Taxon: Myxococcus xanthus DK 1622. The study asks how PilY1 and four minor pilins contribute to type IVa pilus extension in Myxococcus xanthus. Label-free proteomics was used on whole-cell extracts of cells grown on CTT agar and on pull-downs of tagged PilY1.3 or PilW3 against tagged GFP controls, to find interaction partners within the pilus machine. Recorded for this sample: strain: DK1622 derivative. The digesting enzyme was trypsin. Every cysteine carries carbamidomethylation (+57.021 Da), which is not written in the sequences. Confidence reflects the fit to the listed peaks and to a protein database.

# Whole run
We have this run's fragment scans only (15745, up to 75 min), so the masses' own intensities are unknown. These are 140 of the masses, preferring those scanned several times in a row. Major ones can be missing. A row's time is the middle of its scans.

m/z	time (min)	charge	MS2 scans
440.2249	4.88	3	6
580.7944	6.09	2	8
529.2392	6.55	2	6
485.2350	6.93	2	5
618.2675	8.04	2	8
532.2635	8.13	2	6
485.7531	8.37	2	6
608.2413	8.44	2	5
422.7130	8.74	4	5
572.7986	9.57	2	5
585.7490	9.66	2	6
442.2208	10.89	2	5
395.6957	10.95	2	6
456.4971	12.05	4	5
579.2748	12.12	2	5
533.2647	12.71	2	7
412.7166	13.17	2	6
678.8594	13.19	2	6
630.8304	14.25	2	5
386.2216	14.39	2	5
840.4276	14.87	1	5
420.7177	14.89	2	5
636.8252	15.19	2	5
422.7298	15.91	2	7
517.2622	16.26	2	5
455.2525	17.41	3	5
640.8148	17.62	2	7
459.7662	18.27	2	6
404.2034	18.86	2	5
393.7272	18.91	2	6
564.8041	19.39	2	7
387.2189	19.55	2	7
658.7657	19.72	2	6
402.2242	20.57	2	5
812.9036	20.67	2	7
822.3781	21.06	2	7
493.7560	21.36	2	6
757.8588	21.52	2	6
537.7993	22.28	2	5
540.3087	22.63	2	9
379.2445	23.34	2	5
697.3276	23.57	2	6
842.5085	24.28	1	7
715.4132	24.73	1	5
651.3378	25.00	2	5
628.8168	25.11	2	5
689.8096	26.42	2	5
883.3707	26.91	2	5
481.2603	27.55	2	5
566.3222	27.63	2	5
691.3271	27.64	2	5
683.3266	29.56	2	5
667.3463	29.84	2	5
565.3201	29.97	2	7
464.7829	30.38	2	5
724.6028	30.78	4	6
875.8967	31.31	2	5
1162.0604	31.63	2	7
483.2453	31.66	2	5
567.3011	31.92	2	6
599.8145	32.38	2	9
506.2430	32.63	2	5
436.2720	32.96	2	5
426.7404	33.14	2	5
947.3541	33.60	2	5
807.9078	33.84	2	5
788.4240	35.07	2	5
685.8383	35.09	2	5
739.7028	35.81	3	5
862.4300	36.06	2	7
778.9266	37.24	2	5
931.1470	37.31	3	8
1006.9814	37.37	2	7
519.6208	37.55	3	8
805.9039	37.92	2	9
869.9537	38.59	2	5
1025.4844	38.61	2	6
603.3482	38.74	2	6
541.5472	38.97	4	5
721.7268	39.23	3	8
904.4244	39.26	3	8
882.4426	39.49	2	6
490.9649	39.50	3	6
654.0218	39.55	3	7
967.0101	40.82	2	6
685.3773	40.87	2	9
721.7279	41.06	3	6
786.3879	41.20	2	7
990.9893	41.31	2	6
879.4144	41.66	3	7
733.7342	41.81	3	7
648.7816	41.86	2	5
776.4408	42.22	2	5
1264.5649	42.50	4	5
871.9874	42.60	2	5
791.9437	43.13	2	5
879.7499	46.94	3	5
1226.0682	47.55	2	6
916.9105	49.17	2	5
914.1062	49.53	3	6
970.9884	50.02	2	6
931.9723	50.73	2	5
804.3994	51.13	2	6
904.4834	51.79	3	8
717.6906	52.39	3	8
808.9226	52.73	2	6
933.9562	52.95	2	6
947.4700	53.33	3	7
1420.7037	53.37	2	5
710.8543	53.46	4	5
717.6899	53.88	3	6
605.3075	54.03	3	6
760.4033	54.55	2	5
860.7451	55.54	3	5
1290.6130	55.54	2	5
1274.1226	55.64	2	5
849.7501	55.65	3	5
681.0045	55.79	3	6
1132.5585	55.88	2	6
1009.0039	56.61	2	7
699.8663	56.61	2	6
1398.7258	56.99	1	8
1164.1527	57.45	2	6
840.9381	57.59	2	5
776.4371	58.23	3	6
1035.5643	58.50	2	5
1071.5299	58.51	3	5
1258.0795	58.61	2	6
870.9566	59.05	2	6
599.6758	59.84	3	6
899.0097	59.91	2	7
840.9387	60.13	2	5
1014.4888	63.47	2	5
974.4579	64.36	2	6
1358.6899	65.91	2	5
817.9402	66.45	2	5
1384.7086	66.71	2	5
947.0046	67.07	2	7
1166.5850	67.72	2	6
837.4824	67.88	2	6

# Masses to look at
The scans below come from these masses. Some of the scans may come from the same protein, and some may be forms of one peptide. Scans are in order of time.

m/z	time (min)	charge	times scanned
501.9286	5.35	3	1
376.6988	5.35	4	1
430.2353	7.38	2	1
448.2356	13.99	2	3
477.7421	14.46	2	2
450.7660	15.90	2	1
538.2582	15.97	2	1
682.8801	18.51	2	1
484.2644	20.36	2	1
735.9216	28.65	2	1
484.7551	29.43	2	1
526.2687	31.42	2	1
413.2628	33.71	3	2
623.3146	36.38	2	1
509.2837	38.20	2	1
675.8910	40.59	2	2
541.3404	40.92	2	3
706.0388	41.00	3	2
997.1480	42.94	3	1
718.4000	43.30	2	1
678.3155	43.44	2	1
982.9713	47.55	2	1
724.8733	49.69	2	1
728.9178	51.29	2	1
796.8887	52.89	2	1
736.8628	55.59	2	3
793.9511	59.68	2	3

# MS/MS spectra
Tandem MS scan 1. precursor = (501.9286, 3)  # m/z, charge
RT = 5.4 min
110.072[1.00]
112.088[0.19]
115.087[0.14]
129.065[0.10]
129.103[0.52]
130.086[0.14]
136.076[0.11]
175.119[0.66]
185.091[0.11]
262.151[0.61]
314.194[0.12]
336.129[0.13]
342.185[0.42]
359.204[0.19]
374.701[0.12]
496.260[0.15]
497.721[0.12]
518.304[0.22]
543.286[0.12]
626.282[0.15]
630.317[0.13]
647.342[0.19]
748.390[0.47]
Proposed sequence: KQQEELTETNKR (fairly high, 90%)
Fragment ions: 175.12: y1+ | 518.30: y4+ | 647.34: y5+ | 748.39: y6+ | 374.70: y6++ | 630.32: y5-NH3+ | 626.28: b5-NH3+ | 496.26: p-NH3+++ | 112.09: imm(R-NH3)

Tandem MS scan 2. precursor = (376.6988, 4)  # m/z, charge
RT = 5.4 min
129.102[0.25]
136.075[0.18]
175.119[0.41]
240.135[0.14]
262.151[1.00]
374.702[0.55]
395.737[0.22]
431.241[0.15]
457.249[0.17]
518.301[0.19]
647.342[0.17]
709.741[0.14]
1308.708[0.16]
The same neutral mass as scan 1, in a different charge state and at about the same time. Shared peaks include that scan's y1+, y4+, y5+ and y6++.
Proposed sequence: KQQEELTETNKR (fairly high, 90%)
Fragment ions: 175.12: y1+ | 518.30: y4+ | 647.34: y5+ | 374.70: y6++ | 431.24: y7++ | 240.14: b2-NH3+

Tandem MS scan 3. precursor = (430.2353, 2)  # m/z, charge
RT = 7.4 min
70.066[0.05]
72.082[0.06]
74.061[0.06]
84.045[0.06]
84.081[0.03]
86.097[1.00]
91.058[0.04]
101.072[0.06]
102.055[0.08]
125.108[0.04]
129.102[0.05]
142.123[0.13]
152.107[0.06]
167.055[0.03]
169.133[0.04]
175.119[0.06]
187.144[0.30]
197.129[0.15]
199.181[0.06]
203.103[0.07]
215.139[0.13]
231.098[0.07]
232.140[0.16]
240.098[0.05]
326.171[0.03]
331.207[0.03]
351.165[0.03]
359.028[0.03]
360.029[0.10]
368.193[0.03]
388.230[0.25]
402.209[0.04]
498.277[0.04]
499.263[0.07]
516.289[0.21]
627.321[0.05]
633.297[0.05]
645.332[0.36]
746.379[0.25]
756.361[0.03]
Proposed sequence: LTEQGVGR (high, 99%)
Fragment ions: 175.12: y1+ | 232.14: y2+ | 331.21: y3+ | 388.23: y4+ | 516.29: y5+ | 645.33: y6+ | 746.38: y7+ | 215.14: b2+ | 499.26: y5-NH3+ | 627.32: y6-H2O+ | 197.13: b2-H2O+ | 326.17: b3-H2O+ | 187.14: a2+ | 203.10: TE-CO internal | 231.10: TE internal | 72.08: imm(V) | 74.06: imm(T) | 84.05: imm(E-H2O) | 86.10: imm(L/I) | 101.07: imm(Q) | 102.06: imm(E)

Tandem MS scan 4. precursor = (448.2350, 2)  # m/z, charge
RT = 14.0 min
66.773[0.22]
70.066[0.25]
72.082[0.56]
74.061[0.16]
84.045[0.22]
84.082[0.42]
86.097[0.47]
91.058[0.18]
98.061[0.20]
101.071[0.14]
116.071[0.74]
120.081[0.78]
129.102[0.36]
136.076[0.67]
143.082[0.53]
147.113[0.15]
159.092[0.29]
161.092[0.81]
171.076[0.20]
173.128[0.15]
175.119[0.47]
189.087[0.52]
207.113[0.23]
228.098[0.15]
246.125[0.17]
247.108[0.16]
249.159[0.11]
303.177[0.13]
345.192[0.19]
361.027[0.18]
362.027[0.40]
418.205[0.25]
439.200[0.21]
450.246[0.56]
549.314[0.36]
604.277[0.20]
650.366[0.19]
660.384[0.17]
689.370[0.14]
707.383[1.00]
Proposed sequence: STGTVFQR (high, 99%)
Fragment ions: 175.12: y1+ | 303.18: y2+ | 450.25: y3+ | 549.31: y4+ | 650.37: y5+ | 707.38: y6+ | 189.09: b2+ | 689.37: y6-H2O+ | 345.19: y6-H2O++ | 171.08: b2-H2O+ | 228.10: b3-H2O+ | 161.09: a2+ | 72.08: imm(V) | 74.06: imm(T) | 84.05: imm(Q-NH3) | 101.07: imm(Q) | 120.08: imm(F)

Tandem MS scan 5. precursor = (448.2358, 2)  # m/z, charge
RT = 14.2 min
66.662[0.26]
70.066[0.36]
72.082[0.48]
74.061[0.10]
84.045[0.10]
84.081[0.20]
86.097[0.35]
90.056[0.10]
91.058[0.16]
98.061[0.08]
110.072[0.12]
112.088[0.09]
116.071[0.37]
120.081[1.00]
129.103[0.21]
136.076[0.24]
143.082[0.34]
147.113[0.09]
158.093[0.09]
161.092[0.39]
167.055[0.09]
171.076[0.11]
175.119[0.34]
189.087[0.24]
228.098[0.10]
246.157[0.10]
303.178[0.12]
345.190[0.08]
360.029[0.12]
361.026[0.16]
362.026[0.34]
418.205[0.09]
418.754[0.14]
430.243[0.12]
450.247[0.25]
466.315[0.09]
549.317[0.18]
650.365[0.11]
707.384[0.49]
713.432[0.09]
Same precursor as scan 4 and at about the same time. Recurring here: scan 4's b2+, y1+, y2+, y3+, y4+, y5+ and y6+.
Proposed sequence: STGTVFQR (high, 99%)
Fragment ions: 175.12: y1+ | 303.18: y2+ | 450.25: y3+ | 549.32: y4+ | 650.37: y5+ | 707.38: y6+ | 189.09: b2+ | 158.09: y1-NH3+ | 345.19: y6-H2O++ | 171.08: b2-H2O+ | 228.10: b3-H2O+ | 161.09: a2+ | 72.08: imm(V) | 74.06: imm(T) | 84.05: imm(Q-NH3) | 112.09: imm(R-NH3) | 120.08: imm(F)

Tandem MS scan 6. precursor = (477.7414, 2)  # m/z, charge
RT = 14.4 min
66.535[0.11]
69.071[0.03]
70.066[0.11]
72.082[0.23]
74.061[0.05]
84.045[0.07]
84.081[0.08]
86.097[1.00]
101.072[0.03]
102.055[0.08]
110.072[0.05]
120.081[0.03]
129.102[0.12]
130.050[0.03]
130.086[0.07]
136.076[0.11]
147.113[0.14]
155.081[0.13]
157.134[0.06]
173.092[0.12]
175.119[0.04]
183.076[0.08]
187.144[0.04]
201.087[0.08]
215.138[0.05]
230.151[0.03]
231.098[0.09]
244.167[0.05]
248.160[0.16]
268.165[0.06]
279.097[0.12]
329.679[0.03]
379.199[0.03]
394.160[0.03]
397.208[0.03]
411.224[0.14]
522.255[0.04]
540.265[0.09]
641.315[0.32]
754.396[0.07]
Proposed sequence: EAITEYTK (high, 99%)
Fragment ions: 147.11: y1+ | 248.16: y2+ | 411.22: y3+ | 540.27: y4+ | 641.32: y5+ | 754.40: y6+ | 201.09: b2+ | 129.10: y1-H2O+ | 130.09: y1-NH3+ | 230.15: y2-H2O+ | 522.26: y4-H2O+ | 183.08: b2-H2O+ | 397.21: b4-H2O+ | 102.06: a1+ | 173.09: a2+ | 187.14: IT-CO internal | 215.14: IT internal | 231.10: TE internal | 394.16: TEY internal | 74.06: imm(T) | 84.05: imm(E-H2O) | 84.08: imm(K-NH3) | 86.10: imm(L/I) | 136.08: imm(Y)

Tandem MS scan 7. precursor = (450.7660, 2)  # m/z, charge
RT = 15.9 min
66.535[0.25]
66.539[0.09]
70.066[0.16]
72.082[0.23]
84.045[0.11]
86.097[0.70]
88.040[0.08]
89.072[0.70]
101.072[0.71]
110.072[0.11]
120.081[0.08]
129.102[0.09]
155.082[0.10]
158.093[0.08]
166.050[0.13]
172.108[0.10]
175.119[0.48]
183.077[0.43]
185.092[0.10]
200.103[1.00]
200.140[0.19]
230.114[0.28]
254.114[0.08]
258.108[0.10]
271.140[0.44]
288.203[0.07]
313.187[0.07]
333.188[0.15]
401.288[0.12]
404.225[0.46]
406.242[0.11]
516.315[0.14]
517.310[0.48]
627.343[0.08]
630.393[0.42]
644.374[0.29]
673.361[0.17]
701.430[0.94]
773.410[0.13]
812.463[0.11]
Proposed sequence: AQALIAGTR (high, 99%)
Fragment ions: 175.12: y1+ | 333.19: y3+ | 404.23: y4+ | 517.31: y5+ | 630.39: y6+ | 701.43: y7+ | 200.10: b2+ | 271.14: b3+ | 158.09: y1-NH3+ | 812.46: y8-NH3+ | 406.24: y8-H2O++ | 183.08: b2-NH3+ | 254.11: b3-NH3+ | 172.11: a2+ | 230.11: AGT internal | 313.19: QAL internal | 84.05: imm(Q-NH3) | 86.10: imm(L/I) | 101.07: imm(Q)

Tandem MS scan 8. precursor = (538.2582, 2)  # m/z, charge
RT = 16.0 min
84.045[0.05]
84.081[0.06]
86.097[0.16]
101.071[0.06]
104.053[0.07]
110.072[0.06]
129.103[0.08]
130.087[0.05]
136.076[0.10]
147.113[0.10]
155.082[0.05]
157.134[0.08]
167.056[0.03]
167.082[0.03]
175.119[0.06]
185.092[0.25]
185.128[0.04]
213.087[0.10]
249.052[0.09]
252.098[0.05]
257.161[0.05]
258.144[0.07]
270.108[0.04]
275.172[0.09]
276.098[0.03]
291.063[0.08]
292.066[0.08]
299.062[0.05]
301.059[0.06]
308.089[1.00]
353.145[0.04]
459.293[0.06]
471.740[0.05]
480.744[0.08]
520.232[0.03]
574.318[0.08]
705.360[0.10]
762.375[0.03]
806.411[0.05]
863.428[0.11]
Proposed sequence: DPGTMDAIQK (high, 99%)
Fragment ions: 147.11: y1+ | 275.17: y2+ | 459.29: y4+ | 574.32: y5+ | 705.36: y6+ | 806.41: y7+ | 863.43: y8+ | 480.74: y9++ | 213.09: b2+ | 270.11: b3+ | 129.10: y1-H2O+ | 130.09: y1-NH3+ | 257.16: y2-H2O+ | 258.14: y2-NH3+ | 471.74: y9-H2O++ | 252.10: b3-H2O+ | 353.15: b4-H2O+ | 185.09: a2+ | 155.08: PG internal | 157.13: AI-CO internal | 185.13: AI internal | 84.05: imm(Q-NH3) | 84.08: imm(K-NH3) | 86.10: imm(L/I) | 101.07: imm(Q) | 104.05: imm(M)

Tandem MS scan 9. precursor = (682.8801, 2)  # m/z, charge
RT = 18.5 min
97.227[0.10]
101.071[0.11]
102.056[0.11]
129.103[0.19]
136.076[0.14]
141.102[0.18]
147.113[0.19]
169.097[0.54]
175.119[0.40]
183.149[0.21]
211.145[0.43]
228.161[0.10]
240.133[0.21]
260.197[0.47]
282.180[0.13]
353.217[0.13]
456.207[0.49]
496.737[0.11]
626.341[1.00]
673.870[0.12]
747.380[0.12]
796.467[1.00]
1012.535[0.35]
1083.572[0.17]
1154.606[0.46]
Proposed sequence: IPAATDPARPDLK (high, 99%)
Fragment ions: 147.11: y1+ | 260.20: y2+ | 796.47: y7+ | 1012.54: y9+ | 1083.57: y10+ | 1154.61: y11+ | 626.34: y12++ | 211.15: b2+ | 282.18: b3+ | 353.22: b4+ | 129.10: y1-H2O+ | 183.15: a2+ | 673.87: p-H2O++ | 141.10: PA-CO internal | 169.10: PA internal | 240.13: PAA internal | 456.21: PAATD internal

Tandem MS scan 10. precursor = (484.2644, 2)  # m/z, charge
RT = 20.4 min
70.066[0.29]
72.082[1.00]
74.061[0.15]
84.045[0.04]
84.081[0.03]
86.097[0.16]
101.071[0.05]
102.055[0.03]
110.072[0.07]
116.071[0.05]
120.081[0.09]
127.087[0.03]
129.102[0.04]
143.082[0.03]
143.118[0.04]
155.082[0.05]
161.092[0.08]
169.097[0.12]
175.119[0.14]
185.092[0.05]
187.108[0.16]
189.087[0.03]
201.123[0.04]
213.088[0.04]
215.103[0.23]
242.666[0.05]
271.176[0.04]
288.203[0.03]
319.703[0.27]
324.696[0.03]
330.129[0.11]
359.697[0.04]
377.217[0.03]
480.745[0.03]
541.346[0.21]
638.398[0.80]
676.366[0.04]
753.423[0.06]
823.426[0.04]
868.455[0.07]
Proposed sequence: VDDPGPVLR (high, 99%)
Fragment ions: 175.12: y1+ | 288.20: y2+ | 242.67: y4++ | 541.35: y5+ | 271.18: y5++ | 638.40: y6+ | 319.70: y6++ | 753.42: y7+ | 377.22: y7++ | 868.46: y8+ | 215.10: b2+ | 330.13: b3+ | 187.11: a2+ | 127.09: PG-CO internal | 155.08: PG internal | 185.09: DP-CO internal | 213.09: DP internal | 70.07: imm(P) | 72.08: imm(V) | 86.10: imm(L/I)

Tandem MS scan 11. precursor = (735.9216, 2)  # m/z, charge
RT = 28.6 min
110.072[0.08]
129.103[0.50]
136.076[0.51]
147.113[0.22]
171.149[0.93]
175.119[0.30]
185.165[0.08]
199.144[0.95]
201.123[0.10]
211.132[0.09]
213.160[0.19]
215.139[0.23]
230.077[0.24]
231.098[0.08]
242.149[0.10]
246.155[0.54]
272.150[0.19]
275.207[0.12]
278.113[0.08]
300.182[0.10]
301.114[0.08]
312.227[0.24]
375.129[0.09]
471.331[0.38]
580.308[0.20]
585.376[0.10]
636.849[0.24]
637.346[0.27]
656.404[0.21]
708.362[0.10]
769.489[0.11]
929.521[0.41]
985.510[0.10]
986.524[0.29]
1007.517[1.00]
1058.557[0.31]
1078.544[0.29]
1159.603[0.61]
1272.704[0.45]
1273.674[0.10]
Proposed sequence: VVLTECIANPVKK (high, 99%)
Fragment ions: 147.11: y1+ | 275.21: y2+ | 471.33: y4+ | 585.38: y5+ | 656.40: y6+ | 769.49: y7+ | 929.52: y8+ | 1058.56: y9+ | 1159.60: y10+ | 580.31: y10++ | 1272.70: y11+ | 636.85: y11++ | 199.14: b2+ | 312.23: b3+ | 129.10: y1-H2O+ | 171.15: a2+ | 185.17: VL-CO internal | 213.16: VL internal | 215.14: LT internal | 231.10: TE internal | 637.35: y11++ iso1

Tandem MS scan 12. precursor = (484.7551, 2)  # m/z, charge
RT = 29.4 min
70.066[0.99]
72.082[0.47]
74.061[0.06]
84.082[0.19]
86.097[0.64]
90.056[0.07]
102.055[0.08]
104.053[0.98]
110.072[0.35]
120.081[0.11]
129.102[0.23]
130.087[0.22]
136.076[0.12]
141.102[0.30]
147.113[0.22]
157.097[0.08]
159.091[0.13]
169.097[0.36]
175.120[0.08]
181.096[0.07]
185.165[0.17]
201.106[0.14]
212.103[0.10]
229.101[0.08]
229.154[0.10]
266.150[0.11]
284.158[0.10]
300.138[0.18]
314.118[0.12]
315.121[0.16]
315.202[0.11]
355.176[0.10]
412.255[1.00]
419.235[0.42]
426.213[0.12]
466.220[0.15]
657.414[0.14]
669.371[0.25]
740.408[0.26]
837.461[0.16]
Proposed sequence: MPAWAPPAK (high, 99%)
Fragment ions: 147.11: y1+ | 315.20: y3+ | 412.26: y4+ | 669.37: y6+ | 740.41: y7+ | 837.46: y8+ | 419.24: y8++ | 229.10: b2+ | 300.14: b3+ | 129.10: y1-H2O+ | 130.09: y1-NH3+ | 201.11: a2+ | 141.10: PA-CO internal | 169.10: PA internal | 266.15: APP internal | 355.18: PAW internal | 426.21: PAWA internal | 70.07: imm(P) | 84.08: imm(K-NH3) | 104.05: imm(M) | 159.09: imm(W)

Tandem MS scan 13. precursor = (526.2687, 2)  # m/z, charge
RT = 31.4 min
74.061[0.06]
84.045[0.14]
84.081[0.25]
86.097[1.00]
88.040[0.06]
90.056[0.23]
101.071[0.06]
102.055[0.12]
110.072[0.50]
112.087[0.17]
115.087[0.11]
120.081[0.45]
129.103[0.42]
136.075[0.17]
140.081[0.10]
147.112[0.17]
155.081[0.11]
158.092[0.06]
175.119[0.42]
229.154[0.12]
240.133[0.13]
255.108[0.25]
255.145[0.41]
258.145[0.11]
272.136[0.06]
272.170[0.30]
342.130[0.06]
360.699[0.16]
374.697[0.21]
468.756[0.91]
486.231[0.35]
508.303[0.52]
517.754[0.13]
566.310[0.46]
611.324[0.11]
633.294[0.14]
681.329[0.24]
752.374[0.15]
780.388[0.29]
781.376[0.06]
Proposed sequence: DRVDFFPR (high, 99%)
Fragment ions: 175.12: y1+ | 272.17: y2+ | 566.31: y4+ | 681.33: y5+ | 468.76: y7++ | 272.14: b2+ | 486.23: b4+ | 633.29: b5+ | 158.09: y1-NH3+ | 255.15: y2-NH3+ | 255.11: b2-NH3+ | 88.04: a1+ | 517.75: p-NH3++ | 112.09: imm(R-NH3) | 120.08: imm(F)

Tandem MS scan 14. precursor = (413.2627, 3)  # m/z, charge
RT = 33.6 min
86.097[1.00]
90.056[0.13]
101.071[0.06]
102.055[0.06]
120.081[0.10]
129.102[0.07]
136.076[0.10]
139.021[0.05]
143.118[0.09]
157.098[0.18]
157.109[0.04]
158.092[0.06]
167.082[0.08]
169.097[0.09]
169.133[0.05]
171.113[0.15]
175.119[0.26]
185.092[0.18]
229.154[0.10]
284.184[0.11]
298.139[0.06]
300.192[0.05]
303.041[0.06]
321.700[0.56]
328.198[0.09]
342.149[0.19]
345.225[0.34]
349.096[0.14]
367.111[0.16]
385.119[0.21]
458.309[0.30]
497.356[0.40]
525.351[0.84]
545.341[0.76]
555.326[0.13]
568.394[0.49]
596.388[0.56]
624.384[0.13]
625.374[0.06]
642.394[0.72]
Proposed sequence: RVVGLAPSIGIR (high, 99%)
Fragment ions: 175.12: y1+ | 345.23: y3+ | 458.31: y4+ | 545.34: y5+ | 642.39: y6+ | 321.70: y6++ | 525.35: b5+ | 596.39: b6+ | 157.11: y1-H2O+ | 158.09: y1-NH3+ | 328.20: y3-NH3+ | 624.38: y6-H2O+ | 120.08: b2-NH3++ | 497.36: a5+ | 568.39: a6+ | 129.10: VG-CO internal | 143.12: GL-CO internal | 157.10: VG internal | 167.08: PS-H2O internal | 169.10: AP internal | 171.11: GL internal | 185.09: PS internal | 86.10: imm(L/I)

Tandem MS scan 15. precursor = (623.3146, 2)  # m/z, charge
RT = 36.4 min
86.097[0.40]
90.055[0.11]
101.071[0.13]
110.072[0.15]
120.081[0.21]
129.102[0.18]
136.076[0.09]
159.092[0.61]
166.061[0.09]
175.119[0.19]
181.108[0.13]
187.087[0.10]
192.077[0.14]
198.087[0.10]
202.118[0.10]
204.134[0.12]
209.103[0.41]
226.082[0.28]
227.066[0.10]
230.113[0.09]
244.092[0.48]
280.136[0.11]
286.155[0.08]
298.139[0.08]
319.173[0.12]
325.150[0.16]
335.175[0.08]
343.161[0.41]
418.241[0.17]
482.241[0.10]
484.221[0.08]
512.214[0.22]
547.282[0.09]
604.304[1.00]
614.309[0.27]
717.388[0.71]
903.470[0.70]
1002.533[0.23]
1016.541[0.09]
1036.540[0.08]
Proposed sequence: QDVWLGEVSGR (high, 99%)
Fragment ions: 175.12: y1+ | 319.17: y3+ | 418.24: y4+ | 547.28: y5+ | 604.30: y6+ | 717.39: y7+ | 903.47: y8+ | 1002.53: y9+ | 244.09: b2+ | 343.16: b3+ | 226.08: b2-H2O+ | 227.07: b2-NH3+ | 325.15: b3-H2O+ | 512.21: b4-NH3+ | 101.07: a1+ | 614.31: p-H2O++ | 286.16: VW internal | 86.10: imm(L/I) | 159.09: imm(W)

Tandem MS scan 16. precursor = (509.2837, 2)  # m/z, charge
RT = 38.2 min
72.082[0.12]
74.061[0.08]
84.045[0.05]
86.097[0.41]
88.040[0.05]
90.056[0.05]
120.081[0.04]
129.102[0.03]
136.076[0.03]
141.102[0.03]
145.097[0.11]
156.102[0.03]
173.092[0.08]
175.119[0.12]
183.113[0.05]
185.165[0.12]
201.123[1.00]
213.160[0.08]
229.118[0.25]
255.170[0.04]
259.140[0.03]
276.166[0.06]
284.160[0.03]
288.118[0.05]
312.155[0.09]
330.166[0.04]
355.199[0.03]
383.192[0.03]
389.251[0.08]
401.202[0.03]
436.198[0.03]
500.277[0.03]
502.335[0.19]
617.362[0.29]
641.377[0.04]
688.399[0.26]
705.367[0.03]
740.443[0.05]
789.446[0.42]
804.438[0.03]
Proposed sequence: DLTADLITR (high, 99%)
Fragment ions: 175.12: y1+ | 276.17: y2+ | 389.25: y3+ | 502.34: y4+ | 617.36: y5+ | 688.40: y6+ | 789.45: y7+ | 229.12: b2+ | 330.17: b3+ | 401.20: b4+ | 259.14: y2-NH3+ | 312.16: b3-H2O+ | 383.19: b4-H2O+ | 88.04: a1+ | 201.12: a2+ | 500.28: p-H2O++ | 145.10: TA-CO internal | 173.09: TA internal | 288.12: TAD internal | 74.06: imm(T) | 86.10: imm(L/I)

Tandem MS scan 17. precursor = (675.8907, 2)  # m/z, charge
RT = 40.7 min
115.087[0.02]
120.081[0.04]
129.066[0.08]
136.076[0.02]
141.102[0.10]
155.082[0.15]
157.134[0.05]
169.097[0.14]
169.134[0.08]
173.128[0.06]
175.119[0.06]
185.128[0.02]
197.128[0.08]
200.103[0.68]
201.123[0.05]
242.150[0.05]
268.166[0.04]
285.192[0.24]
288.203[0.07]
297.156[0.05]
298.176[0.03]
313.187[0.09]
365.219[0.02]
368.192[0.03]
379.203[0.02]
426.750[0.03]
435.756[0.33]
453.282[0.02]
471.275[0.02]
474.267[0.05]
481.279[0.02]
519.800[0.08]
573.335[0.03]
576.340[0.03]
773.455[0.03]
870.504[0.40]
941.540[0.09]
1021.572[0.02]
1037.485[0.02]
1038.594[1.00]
Proposed sequence: AGALPAPVTVGEIR (high, 99%)
Fragment ions: 175.12: y1+ | 288.20: y2+ | 474.27: y4+ | 573.34: y5+ | 773.46: y7+ | 870.50: y8+ | 435.76: y8++ | 941.54: y9+ | 471.28: y9++ | 1038.59: y10+ | 519.80: y10++ | 576.34: y11++ | 129.07: b2+ | 200.10: b3+ | 313.19: b4+ | 481.28: b6+ | 426.75: y8-H2O++ | 1021.57: y10-NH3+ | 285.19: a4+ | 453.28: a6+ | 141.10: PA-CO internal | 157.13: AL-CO internal | 169.10: PA internal | 169.13: PV-CO internal | 173.13: VT-CO internal | 185.13: AL internal | 197.13: PV internal | 201.12: VT internal | 242.15: GAL internal | 268.17: APV internal | 298.18: PVT internal | 365.22: PAPV internal

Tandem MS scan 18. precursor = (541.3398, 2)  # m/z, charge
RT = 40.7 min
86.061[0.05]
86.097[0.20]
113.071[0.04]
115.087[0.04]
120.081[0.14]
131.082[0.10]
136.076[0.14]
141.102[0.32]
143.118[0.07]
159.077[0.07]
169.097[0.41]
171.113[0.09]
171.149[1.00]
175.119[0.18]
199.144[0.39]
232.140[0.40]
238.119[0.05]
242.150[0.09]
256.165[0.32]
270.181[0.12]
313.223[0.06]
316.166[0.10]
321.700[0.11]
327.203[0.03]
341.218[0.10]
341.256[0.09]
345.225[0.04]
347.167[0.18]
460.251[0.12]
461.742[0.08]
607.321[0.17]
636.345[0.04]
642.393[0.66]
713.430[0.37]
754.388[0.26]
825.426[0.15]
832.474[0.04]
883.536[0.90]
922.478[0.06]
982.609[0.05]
Compared with scan 14, this peptide measures about 156.10 Da lighter. Shared peaks include scan 14's y1+, y3+, y6+ and y6++.
Proposed sequence: VVGLAPSIGIR (high, 99%)
Fragment ions: 175.12: y1+ | 345.23: y3+ | 642.39: y6+ | 321.70: y6++ | 713.43: y7+ | 883.54: y9+ | 982.61: y10+ | 199.14: b2+ | 256.17: b3+ | 171.15: a2+ | 141.10: AP-CO internal | 143.12: GL-CO internal | 169.10: AP internal | 171.11: GL internal | 242.15: GLA internal | 270.18: VGL internal | 341.22: VGLA internal | 86.10: imm(L/I)

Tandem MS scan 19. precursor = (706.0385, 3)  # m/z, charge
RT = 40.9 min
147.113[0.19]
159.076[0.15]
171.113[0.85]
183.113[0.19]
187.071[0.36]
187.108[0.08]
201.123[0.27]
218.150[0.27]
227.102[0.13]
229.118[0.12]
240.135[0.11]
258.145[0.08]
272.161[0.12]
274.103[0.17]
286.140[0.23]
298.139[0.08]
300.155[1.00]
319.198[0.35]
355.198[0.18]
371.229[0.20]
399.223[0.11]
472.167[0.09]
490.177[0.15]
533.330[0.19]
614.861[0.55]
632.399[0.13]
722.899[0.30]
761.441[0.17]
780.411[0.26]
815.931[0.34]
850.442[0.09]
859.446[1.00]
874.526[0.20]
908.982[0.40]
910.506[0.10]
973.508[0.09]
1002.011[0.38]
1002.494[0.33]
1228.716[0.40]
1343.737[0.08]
Proposed sequence: LGEVSADTDPEKLEVTLTAK (high, 99%)
Fragment ions: 147.11: y1+ | 218.15: y2+ | 319.20: y3+ | 533.33: y5+ | 632.40: y6+ | 761.44: y7+ | 874.53: y8+ | 1228.72: y11+ | 614.86: y11++ | 1343.74: y12+ | 722.90: y13++ | 780.41: y14++ | 815.93: y15++ | 859.45: y16++ | 908.98: y17++ | 973.51: y18++ | 1002.01: y19++ | 171.11: b2+ | 300.16: b3+ | 399.22: b4+ | 201.12: y2-NH3+ | 850.44: y16-H2O++ | 272.16: a3+ | 371.23: a4+ | 159.08: SA internal | 187.07: GE internal | 187.11: VS internal | 227.10: PE internal | 229.12: EV internal | 240.14: EK-H2O internal | 258.15: EK internal | 274.10: SAD internal | 286.14: GEV internal | 355.20: PEK internal

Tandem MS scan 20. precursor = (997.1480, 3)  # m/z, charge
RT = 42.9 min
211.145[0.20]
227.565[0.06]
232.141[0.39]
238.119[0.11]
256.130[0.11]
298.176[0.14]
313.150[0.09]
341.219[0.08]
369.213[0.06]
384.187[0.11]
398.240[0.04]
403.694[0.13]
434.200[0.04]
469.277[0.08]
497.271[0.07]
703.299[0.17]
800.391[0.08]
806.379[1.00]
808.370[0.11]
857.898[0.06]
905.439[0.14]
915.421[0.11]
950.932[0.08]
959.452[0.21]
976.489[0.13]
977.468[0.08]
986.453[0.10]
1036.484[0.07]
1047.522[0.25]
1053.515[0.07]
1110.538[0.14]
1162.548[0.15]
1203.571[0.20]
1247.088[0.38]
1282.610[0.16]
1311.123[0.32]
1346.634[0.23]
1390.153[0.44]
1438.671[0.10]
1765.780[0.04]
Proposed sequence: LPSAGASGENLARPYDEVDAAVPFQSDGR (high, 99%)
Fragment ions: 232.14: y2+ | 434.20: y4+ | 806.38: y7+ | 403.69: y7++ | 905.44: y8+ | 976.49: y9+ | 1047.52: y10+ | 1162.55: y11+ | 1053.52: y19++ | 1110.54: y20++ | 1203.57: y22++ | 1247.09: y23++ | 1282.61: y24++ | 1311.12: y25++ | 1346.63: y26++ | 1390.15: y27++ | 1438.67: y28++ | 211.15: b2+ | 298.18: b3+ | 369.21: b4+ | 497.27: b6+ | 800.39: b16++ | 959.45: y9-NH3+ | 341.22: a4+ | 469.28: a6+ | 238.12: PSA-H2O internal | 256.13: PSA internal | 313.15: PSAG internal | 384.19: PSAGA internal

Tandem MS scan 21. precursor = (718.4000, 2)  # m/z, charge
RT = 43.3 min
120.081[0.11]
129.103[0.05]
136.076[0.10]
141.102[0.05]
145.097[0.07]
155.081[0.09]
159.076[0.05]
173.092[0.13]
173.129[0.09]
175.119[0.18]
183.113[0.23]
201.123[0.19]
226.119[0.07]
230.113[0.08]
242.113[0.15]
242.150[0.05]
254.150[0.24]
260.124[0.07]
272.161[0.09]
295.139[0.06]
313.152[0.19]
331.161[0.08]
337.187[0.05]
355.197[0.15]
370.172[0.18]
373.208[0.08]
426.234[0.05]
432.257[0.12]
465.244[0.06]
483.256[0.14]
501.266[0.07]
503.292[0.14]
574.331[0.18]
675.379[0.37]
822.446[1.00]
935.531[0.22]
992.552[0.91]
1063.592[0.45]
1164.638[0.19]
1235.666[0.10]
Proposed sequence: LSATAGIFTAAGTVR (high, 99%)
Fragment ions: 175.12: y1+ | 432.26: y4+ | 503.29: y5+ | 574.33: y6+ | 675.38: y7+ | 822.45: y8+ | 935.53: y9+ | 992.55: y10+ | 1063.59: y11+ | 1164.64: y12+ | 1235.67: y13+ | 201.12: b2+ | 272.16: b3+ | 373.21: b4+ | 501.27: b6+ | 183.11: b2-H2O+ | 254.15: b3-H2O+ | 355.20: b4-H2O+ | 426.23: b5-H2O+ | 483.26: b6-H2O+ | 173.13: a2+ | 145.10: AT-CO internal | 155.08: AT-H2O internal | 159.08: SA internal | 173.09: AT internal | 230.11: TAG internal | 242.11: SAT-H2O internal | 242.15: AGI internal | 260.12: SAT internal | 331.16: SATA internal | 120.08: imm(F)

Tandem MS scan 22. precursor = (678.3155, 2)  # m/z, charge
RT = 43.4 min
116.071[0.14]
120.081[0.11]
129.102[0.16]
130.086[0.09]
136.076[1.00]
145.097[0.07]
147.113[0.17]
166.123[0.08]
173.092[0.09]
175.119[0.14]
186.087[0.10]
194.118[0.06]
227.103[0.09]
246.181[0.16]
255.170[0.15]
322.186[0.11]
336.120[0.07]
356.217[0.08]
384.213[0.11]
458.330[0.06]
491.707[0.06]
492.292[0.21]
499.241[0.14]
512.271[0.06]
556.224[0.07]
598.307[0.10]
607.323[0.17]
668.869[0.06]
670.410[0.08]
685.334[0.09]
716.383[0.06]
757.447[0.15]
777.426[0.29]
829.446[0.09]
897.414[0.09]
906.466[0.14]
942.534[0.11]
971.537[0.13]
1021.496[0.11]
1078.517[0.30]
Proposed sequence: GGYGDEGIDGIFR (high, 99%)
Fragment ions: 175.12: y1+ | 322.19: y2+ | 492.29: y4+ | 607.32: y5+ | 777.43: y7+ | 906.47: y8+ | 1021.50: y9+ | 1078.52: y10+ | 336.12: YGD internal | 120.08: imm(F) | 136.08: imm(Y)

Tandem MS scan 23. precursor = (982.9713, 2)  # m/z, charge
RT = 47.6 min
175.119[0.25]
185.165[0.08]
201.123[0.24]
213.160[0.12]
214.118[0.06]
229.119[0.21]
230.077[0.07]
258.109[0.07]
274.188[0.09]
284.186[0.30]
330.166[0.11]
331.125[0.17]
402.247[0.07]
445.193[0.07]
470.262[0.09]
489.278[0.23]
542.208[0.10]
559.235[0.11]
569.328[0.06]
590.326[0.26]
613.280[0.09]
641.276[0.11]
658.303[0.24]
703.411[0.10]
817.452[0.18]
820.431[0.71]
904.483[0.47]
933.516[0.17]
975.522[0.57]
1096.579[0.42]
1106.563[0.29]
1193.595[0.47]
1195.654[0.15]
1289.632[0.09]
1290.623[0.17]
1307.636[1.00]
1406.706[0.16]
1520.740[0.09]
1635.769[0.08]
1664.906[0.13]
Proposed sequence: DLTDNVNSMASNLTSQVR (high, 99%)
Fragment ions: 175.12: y1+ | 274.19: y2+ | 402.25: y3+ | 489.28: y4+ | 590.33: y5+ | 703.41: y6+ | 817.45: y7+ | 904.48: y8+ | 975.52: y9+ | 1106.56: y10+ | 1193.60: y11+ | 1307.64: y12+ | 1406.71: y13+ | 1520.74: y14+ | 1635.77: y15+ | 229.12: b2+ | 330.17: b3+ | 445.19: b4+ | 559.24: b5+ | 658.30: b6+ | 1289.63: y12-H2O+ | 542.21: b5-NH3+ | 641.28: b6-NH3+ | 201.12: a2+ | 214.12: NV internal | 230.08: DN internal | 331.13: TDN internal

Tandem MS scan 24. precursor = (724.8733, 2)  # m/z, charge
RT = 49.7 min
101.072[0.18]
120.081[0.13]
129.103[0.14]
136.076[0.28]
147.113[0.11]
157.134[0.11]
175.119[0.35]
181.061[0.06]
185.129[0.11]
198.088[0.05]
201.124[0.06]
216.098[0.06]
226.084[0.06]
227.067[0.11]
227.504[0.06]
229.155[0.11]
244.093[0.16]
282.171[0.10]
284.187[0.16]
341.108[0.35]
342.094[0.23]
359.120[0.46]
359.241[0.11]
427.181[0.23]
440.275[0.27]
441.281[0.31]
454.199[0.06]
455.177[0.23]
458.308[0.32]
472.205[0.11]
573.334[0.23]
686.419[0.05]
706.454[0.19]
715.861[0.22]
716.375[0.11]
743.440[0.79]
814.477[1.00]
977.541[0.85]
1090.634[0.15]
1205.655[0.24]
Proposed sequence: QDDLYAGLDVALR (high, 99%)
Fragment ions: 175.12: y1+ | 359.24: y3+ | 458.31: y4+ | 573.33: y5+ | 686.42: y6+ | 743.44: y7+ | 814.48: y8+ | 977.54: y9+ | 1090.63: y10+ | 1205.66: y11+ | 244.09: b2+ | 359.12: b3+ | 472.21: b4+ | 441.28: y4-NH3+ | 226.08: b2-H2O+ | 227.07: b2-NH3+ | 341.11: b3-H2O+ | 342.09: b3-NH3+ | 454.20: b4-H2O+ | 455.18: b4-NH3+ | 101.07: a1+ | 216.10: a2+ | 715.86: p-H2O++ | 157.13: AL-CO internal | 185.13: AL internal | 136.08: imm(Y)

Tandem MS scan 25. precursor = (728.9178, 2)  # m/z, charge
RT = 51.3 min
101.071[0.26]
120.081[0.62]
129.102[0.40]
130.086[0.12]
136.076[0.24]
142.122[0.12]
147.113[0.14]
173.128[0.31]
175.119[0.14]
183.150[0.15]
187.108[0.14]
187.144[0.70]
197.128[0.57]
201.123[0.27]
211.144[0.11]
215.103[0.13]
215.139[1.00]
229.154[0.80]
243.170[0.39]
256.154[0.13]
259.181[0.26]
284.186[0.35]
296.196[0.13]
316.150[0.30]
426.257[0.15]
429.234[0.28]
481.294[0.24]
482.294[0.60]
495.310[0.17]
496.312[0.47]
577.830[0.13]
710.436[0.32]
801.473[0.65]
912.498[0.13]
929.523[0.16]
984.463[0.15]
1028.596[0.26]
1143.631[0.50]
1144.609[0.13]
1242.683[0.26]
Proposed sequence: ITVDVQGEILELK (high, 99%)
Fragment ions: 147.11: y1+ | 801.47: y7+ | 929.52: y8+ | 1028.60: y9+ | 1143.63: y10+ | 1242.68: y11+ | 215.14: b2+ | 429.23: b4+ | 129.10: y1-H2O+ | 130.09: y1-NH3+ | 243.17: y2-NH3+ | 912.50: y8-NH3+ | 197.13: b2-H2O+ | 296.20: b3-H2O+ | 187.14: a2+ | 173.13: TV-CO internal | 187.11: VD-CO internal | 201.12: TV internal | 215.10: VD internal | 316.15: TVD internal | 101.07: imm(Q)

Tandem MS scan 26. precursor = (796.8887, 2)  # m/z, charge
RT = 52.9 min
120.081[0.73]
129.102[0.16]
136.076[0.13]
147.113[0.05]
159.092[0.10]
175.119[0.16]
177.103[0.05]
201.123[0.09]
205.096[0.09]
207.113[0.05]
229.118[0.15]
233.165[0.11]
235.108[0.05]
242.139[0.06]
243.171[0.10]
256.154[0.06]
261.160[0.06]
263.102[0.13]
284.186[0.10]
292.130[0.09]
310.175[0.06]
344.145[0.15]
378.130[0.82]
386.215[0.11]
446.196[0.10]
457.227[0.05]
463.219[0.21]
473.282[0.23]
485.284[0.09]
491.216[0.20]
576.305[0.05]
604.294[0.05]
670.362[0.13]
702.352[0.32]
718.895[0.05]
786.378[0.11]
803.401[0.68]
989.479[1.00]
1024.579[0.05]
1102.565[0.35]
Proposed sequence: FDDLLWTGGDALNR (high, 99%)
Fragment ions: 175.12: y1+ | 473.28: y4+ | 702.35: y7+ | 803.40: y8+ | 989.48: y9+ | 1102.57: y10+ | 263.10: b2+ | 378.13: b3+ | 491.22: b4+ | 604.29: b5+ | 786.38: y8-NH3+ | 235.11: a2+ | 463.22: a4+ | 576.31: a5+ | 201.12: DL-CO internal | 229.12: DL internal | 344.15: DDL internal | 457.23: DDLL internal | 120.08: imm(F) | 159.09: imm(W)

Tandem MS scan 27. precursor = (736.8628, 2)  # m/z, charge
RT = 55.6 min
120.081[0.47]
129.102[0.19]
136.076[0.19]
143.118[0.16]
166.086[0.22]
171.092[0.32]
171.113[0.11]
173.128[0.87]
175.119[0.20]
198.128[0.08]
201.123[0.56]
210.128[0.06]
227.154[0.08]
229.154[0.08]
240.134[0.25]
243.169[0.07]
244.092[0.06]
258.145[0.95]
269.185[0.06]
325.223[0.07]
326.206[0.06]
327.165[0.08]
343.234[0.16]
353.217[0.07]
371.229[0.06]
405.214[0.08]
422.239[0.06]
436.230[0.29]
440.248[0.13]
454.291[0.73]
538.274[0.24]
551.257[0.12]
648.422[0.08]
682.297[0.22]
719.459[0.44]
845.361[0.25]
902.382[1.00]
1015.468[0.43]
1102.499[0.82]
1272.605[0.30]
Proposed sequence: SLGLSLGYMDFNR (high, 99%)
Fragment ions: 175.12: y1+ | 436.23: y3+ | 551.26: y4+ | 682.30: y5+ | 845.36: y6+ | 902.38: y7+ | 1015.47: y8+ | 1102.50: y9+ | 1272.61: y11+ | 201.12: b2+ | 258.15: b3+ | 371.23: b4+ | 240.13: b3-H2O+ | 353.22: b4-H2O+ | 440.25: b5-H2O+ | 173.13: a2+ | 343.23: a4+ | 143.12: LG-CO internal | 171.11: LG internal | 120.08: imm(F) | 136.08: imm(Y)

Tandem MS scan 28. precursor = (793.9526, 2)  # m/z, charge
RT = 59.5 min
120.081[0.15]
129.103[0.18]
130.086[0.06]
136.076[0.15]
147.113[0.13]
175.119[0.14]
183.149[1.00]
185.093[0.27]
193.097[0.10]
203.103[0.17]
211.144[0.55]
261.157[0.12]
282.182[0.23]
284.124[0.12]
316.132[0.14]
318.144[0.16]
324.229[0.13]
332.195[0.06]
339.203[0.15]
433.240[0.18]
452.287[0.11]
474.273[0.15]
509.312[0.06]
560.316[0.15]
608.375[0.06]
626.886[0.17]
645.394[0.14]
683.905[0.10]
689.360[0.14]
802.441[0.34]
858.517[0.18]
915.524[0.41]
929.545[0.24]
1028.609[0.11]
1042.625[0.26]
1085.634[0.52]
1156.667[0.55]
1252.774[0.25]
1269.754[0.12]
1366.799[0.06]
Proposed sequence: GYPIAGLLLESQVAR (fairly high, 90%)
Fragment ions: 175.12: y1+ | 560.32: y5+ | 689.36: y6+ | 802.44: y7+ | 915.52: y8+ | 1028.61: y9+ | 1085.63: y10+ | 1156.67: y11+ | 1269.75: y12+ | 1366.80: y13+ | 683.91: y13++ | 318.14: b3+ | 193.10: a2+ | 282.18: PIA internal | 339.20: PIAG internal | 452.29: PIAGL internal | 136.08: imm(Y)

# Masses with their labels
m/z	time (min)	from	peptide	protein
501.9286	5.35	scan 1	KQQEELTETNKR	histidine kinase (Q1DEE3)
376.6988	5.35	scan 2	KQQEELTETNKR	histidine kinase (Q1DEE3)
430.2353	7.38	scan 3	LTEQGVGR	secD
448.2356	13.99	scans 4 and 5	STGTVFQR	Organic solvent tolerance protein (Q1D8U8)
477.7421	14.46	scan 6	EAITEYTK	secD
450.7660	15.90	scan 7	AQALIAGTR	Organic solvent tolerance protein (Q1D8U8)
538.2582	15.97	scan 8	DPGTMDAIQK	secD
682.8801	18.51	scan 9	IPAATDPARPDLK	Organic solvent tolerance protein (Q1D8U8)
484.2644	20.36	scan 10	VDDPGPVLR	Organic solvent tolerance protein (Q1D8U8)
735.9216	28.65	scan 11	VVLTECIANPVKK	secD
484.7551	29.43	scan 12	MPAWAPPAK	secD
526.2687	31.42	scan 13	DRVDFFPR	Organic solvent tolerance protein (Q1D8U8)
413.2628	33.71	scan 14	RVVGLAPSIGIR	Outer membrane protein beta-barrel domain-containing protein (Q1D9I7)
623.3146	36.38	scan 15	QDVWLGEVSGR	Organic solvent tolerance protein (Q1D8U8)
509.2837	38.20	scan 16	DLTADLITR	Organic solvent tolerance protein (Q1D8U8)
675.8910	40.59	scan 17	AGALPAPVTVGEIR	secD
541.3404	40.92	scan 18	VVGLAPSIGIR	Outer membrane protein beta-barrel domain-containing protein (Q1D9I7)
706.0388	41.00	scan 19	LGEVSADTDPEKLEVTLTAK	secD
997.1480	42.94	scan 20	LPSAGASGENLARPYDEVDAAVPFQSDGR	Organic solvent tolerance protein (Q1D8U8)
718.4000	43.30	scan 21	LSATAGIFTAAGTVR	Organic solvent tolerance protein (Q1D8U8)
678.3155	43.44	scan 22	GGYGDEGIDGIFR	Organic solvent tolerance protein (Q1D8U8)
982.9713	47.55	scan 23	DLTDNVNSMASNLTSQVR	histidine kinase (Q1DEE3)
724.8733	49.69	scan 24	QDDLYAGLDVALR	Organic solvent tolerance protein (Q1D8U8)
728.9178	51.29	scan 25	ITVDVQGEILELK	histidine kinase (Q1DEE3)
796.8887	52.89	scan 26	FDDLLWTGGDALNR	Organic solvent tolerance protein (Q1D8U8)
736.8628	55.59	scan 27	SLGLSLGYMDFNR	Outer membrane protein beta-barrel domain-containing protein (Q1D9I7)
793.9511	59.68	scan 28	GYPIAGLLLESQVAR	Organic solvent tolerance protein (Q1D8U8)

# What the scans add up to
- Scans 1, 2, 23 and 25: 3 peptides of histidine kinase (MXAN_0712, Q1DEE3). These scans cover residues 296-313, 791-803 and 1188-1199 of its 1967 residues.
- Scans 3, 6, 8, 11, 12, 17 and 19: 7 peptides of Protein translocase subunit SecD (secD, Q1D3B6). These scans cover residues 48-56, 101-130, 263-270, 278-290, 342-349 and 402-415 of its 590 residues.
- Scans 4, 5, 7, 9, 10, 13, 15, 16, 20, 21, 22, 24, 26 and 28: 13 peptides of Organic solvent tolerance protein (MXAN_2708, Q1D8U8). These scans cover residues 375-383, 390-410, 425-437, 477-489, 524-531, 552-562, 567-581, 610-638, 685-693, 699-713, 742-755 and 791-799 of its 878 residues.
- Scans 14, 18 and 27: 3 peptides of Outer membrane protein beta-barrel domain-containing protein (MXAN_2466, Q1D9I7). These scans cover residues 89-101 and 144-155 of its 233 residues.